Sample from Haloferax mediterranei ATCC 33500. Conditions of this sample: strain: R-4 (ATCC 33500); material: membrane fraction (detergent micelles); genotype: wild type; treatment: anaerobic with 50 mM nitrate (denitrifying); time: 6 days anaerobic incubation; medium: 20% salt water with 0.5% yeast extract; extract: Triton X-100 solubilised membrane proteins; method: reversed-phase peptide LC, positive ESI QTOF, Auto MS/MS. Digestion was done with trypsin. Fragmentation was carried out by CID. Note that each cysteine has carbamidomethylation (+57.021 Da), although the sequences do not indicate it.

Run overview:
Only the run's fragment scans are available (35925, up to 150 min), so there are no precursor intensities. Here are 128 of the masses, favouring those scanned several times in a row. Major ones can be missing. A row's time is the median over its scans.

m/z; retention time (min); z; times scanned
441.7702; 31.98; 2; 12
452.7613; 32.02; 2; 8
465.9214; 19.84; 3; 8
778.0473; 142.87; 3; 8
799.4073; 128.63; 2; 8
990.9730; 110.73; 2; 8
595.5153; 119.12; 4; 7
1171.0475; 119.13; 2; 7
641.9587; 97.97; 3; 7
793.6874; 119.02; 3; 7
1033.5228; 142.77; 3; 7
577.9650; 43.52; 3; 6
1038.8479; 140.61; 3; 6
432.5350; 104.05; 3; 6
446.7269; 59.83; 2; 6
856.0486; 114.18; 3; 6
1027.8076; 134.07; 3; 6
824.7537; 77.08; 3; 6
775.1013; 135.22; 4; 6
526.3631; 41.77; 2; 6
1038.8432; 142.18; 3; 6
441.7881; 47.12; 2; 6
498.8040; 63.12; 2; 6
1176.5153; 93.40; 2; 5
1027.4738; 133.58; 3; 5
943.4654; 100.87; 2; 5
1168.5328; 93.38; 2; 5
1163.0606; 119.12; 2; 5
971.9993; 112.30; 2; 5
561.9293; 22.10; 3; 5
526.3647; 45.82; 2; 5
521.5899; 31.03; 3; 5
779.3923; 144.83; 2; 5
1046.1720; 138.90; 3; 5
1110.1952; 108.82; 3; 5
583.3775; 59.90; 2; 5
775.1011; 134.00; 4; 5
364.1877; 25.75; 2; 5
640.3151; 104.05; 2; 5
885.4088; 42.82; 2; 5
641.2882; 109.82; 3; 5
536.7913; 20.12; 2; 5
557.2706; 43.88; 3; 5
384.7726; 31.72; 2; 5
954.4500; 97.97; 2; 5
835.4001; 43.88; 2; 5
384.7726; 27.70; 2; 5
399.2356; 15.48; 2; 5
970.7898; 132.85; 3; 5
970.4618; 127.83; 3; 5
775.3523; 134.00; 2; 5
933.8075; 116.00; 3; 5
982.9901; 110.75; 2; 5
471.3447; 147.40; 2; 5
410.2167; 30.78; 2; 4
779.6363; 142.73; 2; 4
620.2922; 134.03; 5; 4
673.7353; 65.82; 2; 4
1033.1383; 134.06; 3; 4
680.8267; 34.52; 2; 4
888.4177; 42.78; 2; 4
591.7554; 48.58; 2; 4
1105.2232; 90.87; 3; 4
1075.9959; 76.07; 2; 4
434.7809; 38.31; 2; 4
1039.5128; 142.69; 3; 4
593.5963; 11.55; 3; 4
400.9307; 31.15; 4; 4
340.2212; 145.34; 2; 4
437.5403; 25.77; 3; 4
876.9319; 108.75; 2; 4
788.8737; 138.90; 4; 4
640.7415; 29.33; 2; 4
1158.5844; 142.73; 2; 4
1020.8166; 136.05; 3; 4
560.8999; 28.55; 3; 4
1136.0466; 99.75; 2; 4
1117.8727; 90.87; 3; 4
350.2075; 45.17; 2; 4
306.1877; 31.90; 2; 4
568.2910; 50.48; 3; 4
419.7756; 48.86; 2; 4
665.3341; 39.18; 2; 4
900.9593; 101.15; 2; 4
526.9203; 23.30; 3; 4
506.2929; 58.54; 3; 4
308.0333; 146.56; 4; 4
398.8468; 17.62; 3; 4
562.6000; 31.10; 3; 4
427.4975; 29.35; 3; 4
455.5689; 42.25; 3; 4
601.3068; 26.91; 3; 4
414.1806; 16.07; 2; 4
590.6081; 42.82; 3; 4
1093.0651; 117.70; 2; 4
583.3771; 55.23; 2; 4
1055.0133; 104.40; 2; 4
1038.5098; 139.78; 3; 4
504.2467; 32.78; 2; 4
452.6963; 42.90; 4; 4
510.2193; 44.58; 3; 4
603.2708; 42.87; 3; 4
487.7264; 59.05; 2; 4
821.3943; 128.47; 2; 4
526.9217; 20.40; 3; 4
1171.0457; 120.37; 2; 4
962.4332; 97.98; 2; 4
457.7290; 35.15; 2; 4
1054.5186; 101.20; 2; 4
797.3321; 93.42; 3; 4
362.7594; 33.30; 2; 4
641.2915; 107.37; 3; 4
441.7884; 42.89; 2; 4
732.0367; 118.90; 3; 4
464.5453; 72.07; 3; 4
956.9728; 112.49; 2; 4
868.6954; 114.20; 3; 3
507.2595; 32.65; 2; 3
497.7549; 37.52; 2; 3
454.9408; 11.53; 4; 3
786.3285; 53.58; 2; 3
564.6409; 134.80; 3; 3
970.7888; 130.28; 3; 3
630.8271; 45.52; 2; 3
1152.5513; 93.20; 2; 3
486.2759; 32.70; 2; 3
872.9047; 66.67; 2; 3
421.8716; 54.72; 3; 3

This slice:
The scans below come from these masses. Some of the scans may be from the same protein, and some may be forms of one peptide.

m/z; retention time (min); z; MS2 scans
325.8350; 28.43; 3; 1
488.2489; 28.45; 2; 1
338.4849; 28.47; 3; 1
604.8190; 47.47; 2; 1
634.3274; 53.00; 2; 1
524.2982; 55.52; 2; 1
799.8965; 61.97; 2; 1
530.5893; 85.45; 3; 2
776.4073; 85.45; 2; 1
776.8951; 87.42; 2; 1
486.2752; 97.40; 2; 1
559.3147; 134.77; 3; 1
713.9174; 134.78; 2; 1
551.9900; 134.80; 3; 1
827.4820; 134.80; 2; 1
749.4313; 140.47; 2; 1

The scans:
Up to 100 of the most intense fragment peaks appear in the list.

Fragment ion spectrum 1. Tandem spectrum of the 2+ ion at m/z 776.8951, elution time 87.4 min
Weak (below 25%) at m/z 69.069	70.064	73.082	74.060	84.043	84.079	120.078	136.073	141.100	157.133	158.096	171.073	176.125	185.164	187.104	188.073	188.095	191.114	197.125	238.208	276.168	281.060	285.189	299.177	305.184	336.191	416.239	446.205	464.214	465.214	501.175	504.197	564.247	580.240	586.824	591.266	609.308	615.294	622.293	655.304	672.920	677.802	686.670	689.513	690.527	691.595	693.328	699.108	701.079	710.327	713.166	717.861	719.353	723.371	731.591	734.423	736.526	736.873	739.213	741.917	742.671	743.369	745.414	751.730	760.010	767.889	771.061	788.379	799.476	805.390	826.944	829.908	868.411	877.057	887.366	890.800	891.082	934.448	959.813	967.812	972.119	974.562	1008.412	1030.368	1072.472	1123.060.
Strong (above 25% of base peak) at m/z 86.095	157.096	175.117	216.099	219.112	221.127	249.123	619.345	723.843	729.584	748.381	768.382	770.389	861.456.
Suggested sequence: TFNTDLLQ(deam)TLETR - 99%
Protein: succinate dehydrogenase (sdhA, I3R8D5)
Matched peaks: 175.117 is y1 +R, 276.168 is y2 +T, 619.345 is y5 +TLE, 748.381 is y6 +Q(deam), 861.456 is y7 +L, 974.562 is y8 +L, 249.123 is b2 +TF, 464.214 is b4 +NT, 934.448 is b8, 717.861 is y12-17^2+, 446.205 is b4-18, 788.379 is b7-17, 74.060 is a1, 221.127 is a2, 767.889 is prec-18^2+, 768.382 is prec-17^2+, 84.043 is imm(E-18), 86.095 is imm(L/I)

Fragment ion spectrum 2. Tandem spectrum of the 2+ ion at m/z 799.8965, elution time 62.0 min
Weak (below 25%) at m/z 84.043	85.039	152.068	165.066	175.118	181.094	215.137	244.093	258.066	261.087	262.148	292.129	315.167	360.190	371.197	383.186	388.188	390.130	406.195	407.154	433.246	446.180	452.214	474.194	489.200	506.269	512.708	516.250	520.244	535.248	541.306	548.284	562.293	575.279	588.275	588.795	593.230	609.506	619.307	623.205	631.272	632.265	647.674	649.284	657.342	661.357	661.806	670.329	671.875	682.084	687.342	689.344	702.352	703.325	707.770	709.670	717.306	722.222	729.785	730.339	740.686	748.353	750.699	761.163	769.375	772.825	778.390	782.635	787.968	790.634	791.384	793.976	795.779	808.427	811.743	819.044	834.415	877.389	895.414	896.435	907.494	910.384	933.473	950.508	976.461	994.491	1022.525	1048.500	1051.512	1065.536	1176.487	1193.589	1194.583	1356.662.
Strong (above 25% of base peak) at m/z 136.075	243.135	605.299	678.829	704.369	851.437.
Suggested sequence: ELYQDVFVGDK(carb)SR - 90%
Protein: succinate dehydrogenase (sdhA, I3R8D5)
Matched peaks: 175.118 is y1 +R, 262.148 is y2 +S, 433.246 is y3 +K(carb), 548.284 is y4 +D, 605.299 is y5 +G, 704.369 is y6 +V, 851.437 is y7 +F, 950.508 is y8 +V, 1065.536 is y9 +D, 1193.589 is y10 +Q, 1356.662 is y11 +Y, 678.829 is y11^2+, 243.135 is b2 +EL, 406.195 is b3 +Y, 649.284 is b5 +QD, 748.353 is b6 +V, 895.414 is b7 +F, 994.491 is b8 +V, 1051.512 is b9 +G, 588.275 is y5-17, 687.342 is y6-17, 834.415 is y7-17, 933.473 is y8-17, 1048.500 is y9-17, 588.795 is y10-17^2+, 670.329 is y11-17^2+, 388.188 is b3-18, 516.250 is b4-18, 631.272 is b5-18, 632.265 is b5-17, 730.339 is b6-18, 976.461 is b8-18, 215.137 is a2, 791.384 is prec-17^2+, 244.093 is int. QD, 292.129 is int. YQ, 407.154 is int. YQD, 520.244 is int. LYQD, 136.075 is imm(Y)

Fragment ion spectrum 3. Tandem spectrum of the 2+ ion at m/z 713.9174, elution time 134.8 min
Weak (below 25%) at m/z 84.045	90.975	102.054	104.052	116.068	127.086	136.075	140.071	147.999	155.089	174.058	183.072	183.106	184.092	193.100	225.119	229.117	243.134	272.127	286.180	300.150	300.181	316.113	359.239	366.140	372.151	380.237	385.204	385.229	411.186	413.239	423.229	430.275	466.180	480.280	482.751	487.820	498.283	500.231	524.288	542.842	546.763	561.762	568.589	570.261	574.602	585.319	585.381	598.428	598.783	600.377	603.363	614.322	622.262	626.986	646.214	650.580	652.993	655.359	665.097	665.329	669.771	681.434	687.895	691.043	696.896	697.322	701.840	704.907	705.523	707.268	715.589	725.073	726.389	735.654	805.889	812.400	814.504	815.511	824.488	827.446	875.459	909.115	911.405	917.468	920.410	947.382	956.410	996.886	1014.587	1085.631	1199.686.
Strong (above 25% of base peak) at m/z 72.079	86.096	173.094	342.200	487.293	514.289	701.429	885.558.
Suggested sequence: LDIAEAITLGALAR - 99%
Protein: succinate dehydrogenase (sdhA, I3R8D5)
Matched peaks: 359.239 is y3 +LAR, 430.275 is y4 +A, 487.293 is y5 +G, 600.377 is y6 +L, 701.429 is y7 +T, 814.504 is y8 +I, 885.558 is y9 +A, 1014.587 is y10 +E, 1085.631 is y11 +A, 229.117 is b2 +LD, 342.200 is b3 +I, 413.239 is b4 +A, 726.389 is b7 +EAI, 827.446 is b8 +T, 704.907 is prec-18^2+, 385.204 is int. IAEA, 84.045 is imm(E-18), 86.096 is imm(L/I), 102.054 is imm(E)

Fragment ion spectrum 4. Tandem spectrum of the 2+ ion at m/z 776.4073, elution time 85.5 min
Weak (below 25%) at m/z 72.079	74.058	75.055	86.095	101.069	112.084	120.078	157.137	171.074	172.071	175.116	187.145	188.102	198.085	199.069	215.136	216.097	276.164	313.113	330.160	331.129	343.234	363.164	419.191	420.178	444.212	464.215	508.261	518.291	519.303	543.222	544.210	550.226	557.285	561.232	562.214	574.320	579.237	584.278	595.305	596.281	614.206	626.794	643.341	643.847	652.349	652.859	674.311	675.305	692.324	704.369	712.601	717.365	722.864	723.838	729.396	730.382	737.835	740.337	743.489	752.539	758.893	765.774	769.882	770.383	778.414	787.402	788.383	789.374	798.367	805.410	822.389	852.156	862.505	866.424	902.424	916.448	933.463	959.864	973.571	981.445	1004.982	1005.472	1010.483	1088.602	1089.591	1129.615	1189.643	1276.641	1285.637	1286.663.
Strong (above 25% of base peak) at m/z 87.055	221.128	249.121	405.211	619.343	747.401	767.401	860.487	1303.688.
Compared with scan 1, this peptide measures about 0.98 Da lighter. Recurring here: that scan's b2, b4, y1, y2 and y5. Shifted by that mass: that scan's b8 to 933.463, y6 to 747.401, y7 to 860.487, y8 to 973.571.
Suggested sequence: TFNTDLLQTLETR - 99%
Protein: succinate dehydrogenase (sdhA, I3R8D5)
Matched peaks: 175.116 is y1 +R, 276.164 is y2 +T, 405.211 is y3 +E, 518.291 is y4 +L, 619.343 is y5 +T, 747.401 is y6 +Q, 860.487 is y7 +L, 973.571 is y8 +L, 1088.602 is y9 +D, 1189.643 is y10 +T, 1303.688 is y11 +N, 652.349 is y11^2+, 249.121 is b2 +TF, 363.164 is b3 +N, 464.215 is b4 +T, 579.237 is b5 +D, 692.324 is b6 +L, 805.410 is b7 +L, 933.463 is b8 +Q, 1276.641 is b11 +TLE, 729.396 is y6-18, 730.382 is y6-17, 1286.663 is y11-17, 643.341 is y11-18^2+, 717.365 is y12-17^2+, 561.232 is b5-18, 562.214 is b5-17, 674.311 is b6-18, 675.305 is b6-17, 787.402 is b7-18, 788.383 is b7-17, 916.448 is b8-17, 221.128 is a2, 767.401 is prec-18^2+, 188.102 is int. NT-28, 216.097 is int. NT, 444.212 is int. NTDL, 86.095 is imm(L/I), 87.055 is imm(N), 120.078 is imm(F), 643.847 is y11-18^2+ M+1

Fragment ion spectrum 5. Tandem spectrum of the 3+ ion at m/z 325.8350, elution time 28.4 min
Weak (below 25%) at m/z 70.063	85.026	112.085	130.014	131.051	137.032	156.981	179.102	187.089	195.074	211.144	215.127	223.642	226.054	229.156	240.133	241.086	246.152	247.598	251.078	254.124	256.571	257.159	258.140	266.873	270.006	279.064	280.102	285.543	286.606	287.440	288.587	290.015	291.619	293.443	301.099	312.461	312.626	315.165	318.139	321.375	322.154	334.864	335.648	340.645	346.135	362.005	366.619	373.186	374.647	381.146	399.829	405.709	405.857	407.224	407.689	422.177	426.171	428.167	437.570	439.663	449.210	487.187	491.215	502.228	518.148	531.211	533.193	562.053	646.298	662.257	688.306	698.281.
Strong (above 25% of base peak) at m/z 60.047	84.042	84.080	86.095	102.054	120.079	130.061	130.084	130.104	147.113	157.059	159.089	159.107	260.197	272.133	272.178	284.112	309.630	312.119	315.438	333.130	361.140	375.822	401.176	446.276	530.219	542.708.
Suggested sequence: RDEEWLK - 90%
Protein: succinate dehydrogenase (sdhA, I3R8D5)
Matched peaks: 147.113 is y1 +K, 260.197 is y2 +L, 446.276 is y3 +W, 223.642 is y3^2+, 272.133 is b2 +RD, 401.176 is b3 +E, 530.219 is b4 +E, 130.084 is y1-17, 215.127 is y3-17^2+, 254.124 is b2-18, 698.281 is b5-18, 373.186 is a3, 502.228 is a4, 84.080 is imm(K-17), 86.095 is imm(L/I), 102.054 is imm(E), 112.085 is imm(R-17), 159.089 is imm(W)

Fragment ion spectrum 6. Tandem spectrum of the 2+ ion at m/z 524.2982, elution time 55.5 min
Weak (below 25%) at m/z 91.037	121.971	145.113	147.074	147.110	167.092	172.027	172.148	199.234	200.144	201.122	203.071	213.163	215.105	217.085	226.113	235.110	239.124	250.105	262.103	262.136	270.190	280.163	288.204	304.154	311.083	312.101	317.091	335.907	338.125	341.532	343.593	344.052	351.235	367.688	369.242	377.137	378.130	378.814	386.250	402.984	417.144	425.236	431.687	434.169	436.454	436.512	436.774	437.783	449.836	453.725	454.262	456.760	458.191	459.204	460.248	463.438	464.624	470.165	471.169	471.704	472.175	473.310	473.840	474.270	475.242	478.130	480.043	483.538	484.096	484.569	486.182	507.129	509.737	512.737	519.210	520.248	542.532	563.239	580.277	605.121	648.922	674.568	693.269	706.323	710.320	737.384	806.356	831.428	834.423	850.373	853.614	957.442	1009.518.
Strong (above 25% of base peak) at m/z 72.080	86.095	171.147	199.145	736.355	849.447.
Suggested sequence: VVLGVGFNDK - 90%
Protein: NAD(P)/FAD-dependent oxidoreductase (trxB, I3R3D5)
Matched peaks: 262.136 is y2 +DK, 580.277 is y5 +GFN, 736.355 is y7 +GV, 849.447 is y8 +L, 199.145 is b2 +VV, 563.239 is y5-17, 831.428 is y8-18, 351.235 is b4-18, 171.147 is a2, 434.169 is int. GFND, 72.080 is imm(V), 86.095 is imm(L/I)

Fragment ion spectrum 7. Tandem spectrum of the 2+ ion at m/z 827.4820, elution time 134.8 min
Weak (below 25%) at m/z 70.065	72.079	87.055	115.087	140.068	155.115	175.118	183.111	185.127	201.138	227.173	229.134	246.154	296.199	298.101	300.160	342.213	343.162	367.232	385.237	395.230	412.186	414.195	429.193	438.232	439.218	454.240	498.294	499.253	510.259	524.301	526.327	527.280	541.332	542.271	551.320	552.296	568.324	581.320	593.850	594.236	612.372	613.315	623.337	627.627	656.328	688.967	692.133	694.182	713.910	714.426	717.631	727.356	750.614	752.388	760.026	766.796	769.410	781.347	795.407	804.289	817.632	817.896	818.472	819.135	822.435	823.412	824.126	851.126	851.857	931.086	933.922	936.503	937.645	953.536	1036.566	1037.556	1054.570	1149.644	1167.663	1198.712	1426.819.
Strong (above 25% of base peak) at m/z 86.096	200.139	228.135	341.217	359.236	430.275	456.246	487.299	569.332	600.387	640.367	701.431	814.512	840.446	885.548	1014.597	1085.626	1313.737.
Relative to scan 3, this peptide measures about 227.13 Da heavier. Recurring here: scan 3's y4, y5, y6, y7, y8, y9, y10 and y11. Moved by the same mass: that scan's b2 to 456.246 (b4 here), b3 to 569.332 (b5 here), b4 to 640.367 (b6 here), b7 to 953.536 (b9 here), b8 to 1054.570 (b10 here).
Suggested sequence: NILDIAEAITLGALAR - 99%
Protein: succinate dehydrogenase (sdhA, I3R8D5)
Matched peaks: 175.118 is y1 +R, 246.154 is y2 +A, 359.236 is y3 +L, 430.275 is y4 +A, 487.299 is y5 +G, 600.387 is y6 +L, 701.431 is y7 +T, 814.512 is y8 +I, 885.548 is y9 +A, 1014.597 is y10 +E, 1085.626 is y11 +A, 1198.712 is y12 +I, 1313.737 is y13 +D, 1426.819 is y14 +L, 713.910 is y14^2+, 228.135 is b2 +NI, 341.217 is b3 +L, 456.246 is b4 +D, 569.332 is b5 +I, 640.367 is b6 +A, 769.410 is b7 +E, 840.446 is b8 +A, 953.536 is b9 +I, 1054.570 is b10 +T, 1167.663 is b11 +L, 342.213 is y3-17, 438.232 is b4-18, 439.218 is b4-17, 551.320 is b5-18, 552.296 is b5-17, 623.337 is b6-17, 752.388 is b7-17, 822.435 is b8-18, 823.412 is b8-17, 936.503 is b9-17, 1036.566 is b10-18, 1037.556 is b10-17, 1149.644 is b11-18, 87.055 is a1, 200.139 is a2, 541.332 is a5, 612.372 is a6, 818.472 is prec-18^2+, 185.127 is int. IA, 227.173 is int. IL, 86.096 is imm(L/I)

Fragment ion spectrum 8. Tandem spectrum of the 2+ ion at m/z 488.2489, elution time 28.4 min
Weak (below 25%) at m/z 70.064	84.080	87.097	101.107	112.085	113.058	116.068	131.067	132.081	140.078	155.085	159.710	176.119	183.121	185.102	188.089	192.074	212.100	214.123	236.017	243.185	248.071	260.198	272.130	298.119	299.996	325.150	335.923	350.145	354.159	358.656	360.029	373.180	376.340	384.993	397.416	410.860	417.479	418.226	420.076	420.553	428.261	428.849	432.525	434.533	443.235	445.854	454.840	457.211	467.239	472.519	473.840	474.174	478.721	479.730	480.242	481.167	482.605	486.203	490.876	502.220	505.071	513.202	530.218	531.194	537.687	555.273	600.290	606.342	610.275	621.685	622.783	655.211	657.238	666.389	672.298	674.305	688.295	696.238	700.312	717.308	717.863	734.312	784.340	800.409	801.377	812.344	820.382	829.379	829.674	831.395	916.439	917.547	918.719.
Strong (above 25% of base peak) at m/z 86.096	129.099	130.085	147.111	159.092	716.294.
The same neutral mass as scan 5, in a different charge state and at about the same time. Recurring here: scan 5's b2, b4, y1 and y2.
Suggested sequence: RDEEWLK - 80%
Protein: succinate dehydrogenase (sdhA, I3R8D5), if the peptide is right
Matched peaks: 147.111 is y1 +K, 260.198 is y2 +L, 272.130 is b2 +RD, 530.218 is b4 +EE, 716.294 is b5 +W, 358.656 is b5^2+, 829.379 is b6 +L, 130.085 is y1-17, 428.261 is y3-18, 801.377 is y6-18, 513.202 is b4-17, 350.145 is b5-17^2+, 812.344 is b6-17, 373.180 is a3, 502.220 is a4, 479.730 is prec-17^2+, 84.080 is imm(K-17), 86.096 is imm(L/I), 101.107 is imm(K), 112.085 is imm(R-17), 159.092 is imm(W)

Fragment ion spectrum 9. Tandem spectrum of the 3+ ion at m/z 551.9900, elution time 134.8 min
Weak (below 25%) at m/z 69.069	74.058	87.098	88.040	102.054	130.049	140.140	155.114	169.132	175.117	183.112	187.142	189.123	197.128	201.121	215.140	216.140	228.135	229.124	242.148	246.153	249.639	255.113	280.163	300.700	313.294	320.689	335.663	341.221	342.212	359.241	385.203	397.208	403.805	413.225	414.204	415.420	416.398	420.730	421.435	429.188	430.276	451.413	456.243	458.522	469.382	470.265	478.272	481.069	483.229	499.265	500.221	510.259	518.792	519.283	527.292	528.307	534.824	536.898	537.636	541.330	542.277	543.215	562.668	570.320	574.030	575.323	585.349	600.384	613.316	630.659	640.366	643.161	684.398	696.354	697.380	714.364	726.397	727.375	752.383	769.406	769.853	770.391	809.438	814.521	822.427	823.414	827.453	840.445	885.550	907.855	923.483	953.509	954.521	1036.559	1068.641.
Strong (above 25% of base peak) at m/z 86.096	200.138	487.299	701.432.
Same neutral mass as scan 7, at another charge and at about the same time. The peaks in common include that scan's y2, y3, y4, y5, y6, y7, y8 and y9.
Suggested sequence: NILDIAEAITLGALAR - 99%
Protein: succinate dehydrogenase (sdhA, I3R8D5)
Matched peaks: 175.117 is y1 +R, 246.153 is y2 +A, 359.241 is y3 +L, 430.276 is y4 +A, 487.299 is y5 +G, 600.384 is y6 +L, 300.700 is y6^2+, 701.432 is y7 +T, 814.521 is y8 +I, 885.550 is y9 +A, 228.135 is b2 +NI, 341.221 is b3 +L, 456.243 is b4 +D, 640.366 is b6 +IA, 769.406 is b7 +E, 840.445 is b8 +A, 342.212 is y3-17, 470.265 is y5-17, 684.398 is y7-17, 752.383 is b7-17, 822.427 is b8-18, 823.414 is b8-17, 1036.559 is b10-18, 200.138 is a2, 187.142 is int. IT-28, 197.128 is int. IT-18, 215.140 is int. IT, 242.148 is int. LGA, 86.096 is imm(L/I), 88.040 is imm(D), 102.054 is imm(E), 87.098 is imm(L/I) M+1

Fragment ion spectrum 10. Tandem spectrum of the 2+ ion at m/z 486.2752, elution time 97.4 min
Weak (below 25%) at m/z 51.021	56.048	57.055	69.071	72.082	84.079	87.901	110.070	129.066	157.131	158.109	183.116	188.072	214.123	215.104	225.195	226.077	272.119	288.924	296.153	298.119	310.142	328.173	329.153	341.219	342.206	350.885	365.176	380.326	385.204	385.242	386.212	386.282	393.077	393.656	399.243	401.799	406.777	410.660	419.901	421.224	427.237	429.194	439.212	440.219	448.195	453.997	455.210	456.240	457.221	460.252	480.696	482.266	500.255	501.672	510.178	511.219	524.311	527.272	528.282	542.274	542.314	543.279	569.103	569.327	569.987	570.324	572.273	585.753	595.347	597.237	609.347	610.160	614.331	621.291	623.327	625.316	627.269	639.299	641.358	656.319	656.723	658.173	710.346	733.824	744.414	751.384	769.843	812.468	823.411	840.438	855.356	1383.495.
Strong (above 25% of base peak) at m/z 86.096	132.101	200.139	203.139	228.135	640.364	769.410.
Against scan 9, the neutral mass is about 682.41 Da lighter. The peaks in common include that scan's b2, b3, b4, b6, b7 and b8. Shifted by that mass: that scan's y9 to 203.139 (y2 here).
Suggested sequence: NILDIAEAI - 99%
Protein: succinate dehydrogenase (sdhA, I3R8D5)
Matched peaks: 132.101 is y1 +I, 203.139 is y2 +A, 744.414 is y7, 228.135 is b2 +NI, 341.219 is b3 +L, 456.240 is b4 +D, 569.327 is b5 +I, 640.364 is b6 +A, 769.410 is b7 +E, 840.438 is b8 +A, 385.204 is y4-18, 439.212 is b4-17, 751.384 is b7-18, 823.411 is b8-17, 200.139 is a2, 429.194 is int. DIAE, 86.096 is imm(L/I)

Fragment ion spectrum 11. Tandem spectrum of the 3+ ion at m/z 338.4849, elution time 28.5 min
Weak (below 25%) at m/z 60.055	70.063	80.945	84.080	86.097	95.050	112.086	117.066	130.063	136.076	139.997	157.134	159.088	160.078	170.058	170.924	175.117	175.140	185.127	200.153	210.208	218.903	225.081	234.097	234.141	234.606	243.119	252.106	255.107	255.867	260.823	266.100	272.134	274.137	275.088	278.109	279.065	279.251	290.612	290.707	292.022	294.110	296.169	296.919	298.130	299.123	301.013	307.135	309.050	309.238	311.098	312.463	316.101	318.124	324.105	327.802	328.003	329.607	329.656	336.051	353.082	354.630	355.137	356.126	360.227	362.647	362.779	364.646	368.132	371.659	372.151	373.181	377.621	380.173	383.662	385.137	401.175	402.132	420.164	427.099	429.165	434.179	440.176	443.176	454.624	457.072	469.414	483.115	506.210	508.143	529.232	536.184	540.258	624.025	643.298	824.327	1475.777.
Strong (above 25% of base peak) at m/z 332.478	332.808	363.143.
Suggested sequence: RDEEWLK and a calcium ion in place of two protons (+37.947 Da), position not fixed by the fragments - 75%
Protein: succinate dehydrogenase (sdhA, I3R8D5), if the peptide is right
Matched peaks: 307.135 is y4^2+, 371.659 is y5^2+ +E, 429.165 is y6^2+ +D, 272.134 is b2 +RD, 401.175 is b3 +E, 377.621 is b5^2+ +E(ca)W, 298.130 is y4-18^2+, 362.647 is y5-18^2+, 363.143 is y5-17^2+, 420.164 is y6-18^2+, 255.107 is b2-17, 373.181 is a3, 332.478 is prec-18^3+, 332.808 is prec-17^3+, 483.115 is int. EE(ca)W, 84.080 is imm(K-17), 86.097 is imm(L/I), 112.086 is imm(R-17), 159.088 is imm(W)

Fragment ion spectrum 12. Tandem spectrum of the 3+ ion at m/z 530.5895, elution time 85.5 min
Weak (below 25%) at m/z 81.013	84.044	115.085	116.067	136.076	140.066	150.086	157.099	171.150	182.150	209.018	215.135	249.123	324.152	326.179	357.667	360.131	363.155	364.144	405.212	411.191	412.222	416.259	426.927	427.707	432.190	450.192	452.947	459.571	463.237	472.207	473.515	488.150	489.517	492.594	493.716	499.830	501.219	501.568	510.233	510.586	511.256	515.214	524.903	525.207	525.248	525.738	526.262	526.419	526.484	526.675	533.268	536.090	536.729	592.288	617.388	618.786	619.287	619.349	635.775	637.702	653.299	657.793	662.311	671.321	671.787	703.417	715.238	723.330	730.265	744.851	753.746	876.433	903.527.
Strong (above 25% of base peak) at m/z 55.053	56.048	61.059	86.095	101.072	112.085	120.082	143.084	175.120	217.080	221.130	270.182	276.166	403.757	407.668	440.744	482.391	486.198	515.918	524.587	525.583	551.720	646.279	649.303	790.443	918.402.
Suggested sequence: TFNTDLLQTLETR with a calcium ion in place of two protons (+37.947 Da) (unlocalised) - 40%
Protein: succinate dehydrogenase (sdhA, I3R8D5), if the peptide is right
Matched peaks: 175.120 is y1 +R, 276.166 is y2 +T, 405.212 is y3 +E, 619.349 is y5 +TL, 671.321 is y11^2+, 744.851 is y12^2+ +F, 249.123 is b2 +TF, 730.265 is b6, 662.311 is y11-18^2+, 221.130 is a2, 524.587 is prec-18^3+, 524.903 is prec-17^3+, 84.044 is imm(E-18), 86.095 is imm(L/I), 101.072 is imm(Q), 112.085 is imm(R-17), 120.082 is imm(F)

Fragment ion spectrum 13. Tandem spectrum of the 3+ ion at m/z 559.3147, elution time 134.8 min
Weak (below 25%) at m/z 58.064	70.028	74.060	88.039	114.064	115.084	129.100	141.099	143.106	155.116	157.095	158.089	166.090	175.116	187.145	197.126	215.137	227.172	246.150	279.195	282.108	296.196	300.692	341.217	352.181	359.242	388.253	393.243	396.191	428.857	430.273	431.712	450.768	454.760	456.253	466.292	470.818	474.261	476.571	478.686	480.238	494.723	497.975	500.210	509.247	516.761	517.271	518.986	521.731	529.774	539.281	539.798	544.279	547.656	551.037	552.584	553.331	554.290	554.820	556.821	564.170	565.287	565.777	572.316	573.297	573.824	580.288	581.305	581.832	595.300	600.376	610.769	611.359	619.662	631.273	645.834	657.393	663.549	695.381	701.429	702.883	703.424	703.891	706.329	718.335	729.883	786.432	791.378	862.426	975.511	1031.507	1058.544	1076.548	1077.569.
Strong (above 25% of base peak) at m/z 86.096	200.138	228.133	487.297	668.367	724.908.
Compared with scan 7, this peptide measures about 21.97 Da heavier. Recurring here: that scan's b3, b4, y1, y3, y4, y5, y6 and y7. Moved by the same mass, divided by the ion's charge: that scan's b7 to 791.378, b8 to 862.426, b9 to 975.511, b10 to 1076.548, y14^2+ to 724.908.
Suggested sequence: NILDIAEAITLGALAR plus a sodium ion in place of a proton (+21.982 Da), site not determined - 90%
Protein: succinate dehydrogenase (sdhA, I3R8D5)
Matched peaks: 175.116 is y1 +R, 359.242 is y3 +LA, 430.273 is y4 +A, 487.297 is y5 +G, 600.376 is y6 +L, 300.692 is y6^2+, 701.429 is y7 +T, 668.367 is y13^2+, 724.908 is y14^2+ +L, 228.133 is b2 +NI, 341.217 is b3 +L, 456.253 is b4 +D, 791.378 is b7 +IAE(na), 862.426 is b8 +A, 975.511 is b9 +I, 1076.548 is b10 +T, 1058.544 is b10-18, 200.138 is a2, 187.145 is int. IT-28, 197.126 is int. IT-18, 215.137 is int. IT, 74.060 is imm(T), 86.096 is imm(L/I), 88.039 is imm(D)

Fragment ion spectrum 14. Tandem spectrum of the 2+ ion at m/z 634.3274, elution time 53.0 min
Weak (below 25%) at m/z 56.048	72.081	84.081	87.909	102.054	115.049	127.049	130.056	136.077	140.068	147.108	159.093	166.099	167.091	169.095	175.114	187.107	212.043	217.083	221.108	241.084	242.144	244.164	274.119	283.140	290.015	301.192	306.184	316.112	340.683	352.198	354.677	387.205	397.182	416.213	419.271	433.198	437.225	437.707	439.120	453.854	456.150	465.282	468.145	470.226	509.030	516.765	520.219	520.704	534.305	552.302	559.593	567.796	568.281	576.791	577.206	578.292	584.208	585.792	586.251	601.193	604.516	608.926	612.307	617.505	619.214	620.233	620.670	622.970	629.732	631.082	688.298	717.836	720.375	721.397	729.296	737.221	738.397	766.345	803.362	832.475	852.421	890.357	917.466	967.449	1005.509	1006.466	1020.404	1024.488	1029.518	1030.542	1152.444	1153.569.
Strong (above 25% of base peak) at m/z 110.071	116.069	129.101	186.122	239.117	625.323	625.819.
Suggested sequence: HTLLSWNDGKP - 99%
Protein: succinate dehydrogenase (sdhA, I3R8D5)
Matched peaks: 116.069 is y1 +P, 244.164 is y2 +K, 301.192 is y3 +G, 416.213 is y4 +D, 803.362 is y7 +SWN, 1029.518 is y9 +LL, 239.117 is b2 +HT, 352.198 is b3 +L, 465.282 is b4 +L, 738.397 is b6 +SW, 852.421 is b7 +N, 967.449 is b8 +D, 1024.488 is b9 +G, 576.791 is b10^2+ +K, 534.305 is b5-18, 720.375 is b6-18, 1006.466 is b9-18, 567.796 is b10-18^2+, 568.281 is b10-17^2+, 625.323 is prec-18^2+, 625.819 is prec-17^2+, 84.081 is imm(K-17), 110.071 is imm(H), 159.093 is imm(W)

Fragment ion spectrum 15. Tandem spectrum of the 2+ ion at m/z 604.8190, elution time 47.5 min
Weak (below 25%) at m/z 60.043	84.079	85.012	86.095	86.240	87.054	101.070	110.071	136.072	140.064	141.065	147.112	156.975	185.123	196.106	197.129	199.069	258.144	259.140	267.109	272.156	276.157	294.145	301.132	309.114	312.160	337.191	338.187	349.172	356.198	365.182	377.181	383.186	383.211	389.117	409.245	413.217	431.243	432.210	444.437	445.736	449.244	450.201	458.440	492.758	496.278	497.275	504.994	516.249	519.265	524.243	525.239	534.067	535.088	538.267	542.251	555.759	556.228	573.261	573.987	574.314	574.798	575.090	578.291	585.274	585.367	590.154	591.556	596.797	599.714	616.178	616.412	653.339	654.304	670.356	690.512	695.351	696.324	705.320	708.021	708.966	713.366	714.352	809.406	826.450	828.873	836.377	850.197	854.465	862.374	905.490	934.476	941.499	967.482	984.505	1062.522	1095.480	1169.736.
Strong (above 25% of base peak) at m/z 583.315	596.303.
Suggested sequence: no confident match

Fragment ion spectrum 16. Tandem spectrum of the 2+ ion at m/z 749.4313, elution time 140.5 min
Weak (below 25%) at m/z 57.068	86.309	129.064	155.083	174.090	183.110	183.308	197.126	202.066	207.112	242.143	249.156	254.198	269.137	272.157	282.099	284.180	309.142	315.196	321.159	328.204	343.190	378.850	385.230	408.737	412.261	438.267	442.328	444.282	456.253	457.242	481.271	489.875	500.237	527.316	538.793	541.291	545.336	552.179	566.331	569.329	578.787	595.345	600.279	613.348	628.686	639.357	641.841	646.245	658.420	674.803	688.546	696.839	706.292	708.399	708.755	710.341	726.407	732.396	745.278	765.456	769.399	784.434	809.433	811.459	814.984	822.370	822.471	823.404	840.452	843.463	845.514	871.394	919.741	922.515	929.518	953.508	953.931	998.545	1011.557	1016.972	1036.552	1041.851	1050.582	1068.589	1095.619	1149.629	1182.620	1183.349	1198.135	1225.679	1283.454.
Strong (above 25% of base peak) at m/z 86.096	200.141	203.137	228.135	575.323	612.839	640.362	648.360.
Relative to scan 9, this peptide measures about 156.10 Da lighter. The peaks in common include that scan's b2, b4, b6, b7 and b8. Moved by the same mass: that scan's y3 to 203.137 (y2 here), y6 to 444.282 (y5 here), y7 to 545.336 (y6 here), y8 to 658.420 (y7 here).
Suggested sequence: NILDIAEAITLGALA - 99%
Protein: succinate dehydrogenase (sdhA, I3R8D5)
Matched peaks: 203.137 is y2 +LA, 444.282 is y5 +LGA, 545.336 is y6 +T, 658.420 is y7 +I, 929.518 is y10 +AEA, 228.135 is b2 +NI, 456.253 is b4 +LD, 569.329 is b5 +I, 640.362 is b6 +A, 769.399 is b7 +E, 840.452 is b8 +A, 527.316 is y6-18, 823.404 is b8-17, 1036.552 is b10-18, 1149.629 is b11-18, 200.141 is a2, 86.096 is imm(L/I)

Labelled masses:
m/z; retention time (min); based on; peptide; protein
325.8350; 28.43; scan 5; RDEEWLK; sdhA
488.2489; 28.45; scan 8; RDEEWLK (uncertain); sdhA, if the peptide is right
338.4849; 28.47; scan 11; RDEEWLK plus a calcium ion in place of two protons (+37.947 Da), site not determined (uncertain); sdhA, if the peptide is right
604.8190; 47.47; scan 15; no label; -
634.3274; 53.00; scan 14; HTLLSWNDGKP; sdhA
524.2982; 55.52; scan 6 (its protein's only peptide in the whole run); VVLGVGFNDK; trxB (rests on one peptide)
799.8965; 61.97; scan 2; ELYQDVFVGDK(carb)SR; sdhA
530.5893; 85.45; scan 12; TFNTDLLQTLETR with a calcium ion in place of two protons (+37.947 Da) (unlocalised) (only a guess); sdhA, if the peptide is right
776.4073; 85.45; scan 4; TFNTDLLQTLETR; sdhA
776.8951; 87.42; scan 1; TFNTDLLQ(deam)TLETR; sdhA
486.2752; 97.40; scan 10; NILDIAEAI; sdhA
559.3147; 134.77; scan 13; NILDIAEAITLGALAR plus a sodium ion in place of a proton (+21.982 Da), site not determined; sdhA
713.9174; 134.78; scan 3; LDIAEAITLGALAR; sdhA
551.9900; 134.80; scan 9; NILDIAEAITLGALAR; sdhA
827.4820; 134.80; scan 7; NILDIAEAITLGALAR; sdhA
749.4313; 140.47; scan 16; NILDIAEAITLGALA; sdhA

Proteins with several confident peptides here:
- Scans 1, 2, 3, 4, 5, 7, 9, 10, 13, 14 and 16: 8 peptides of succinate dehydrogenase (sdhA, I3R8D5). These scans cover residues 518-559 and 575-592 of its 615 residues. Scans 8, 11 and 12 may belong here too.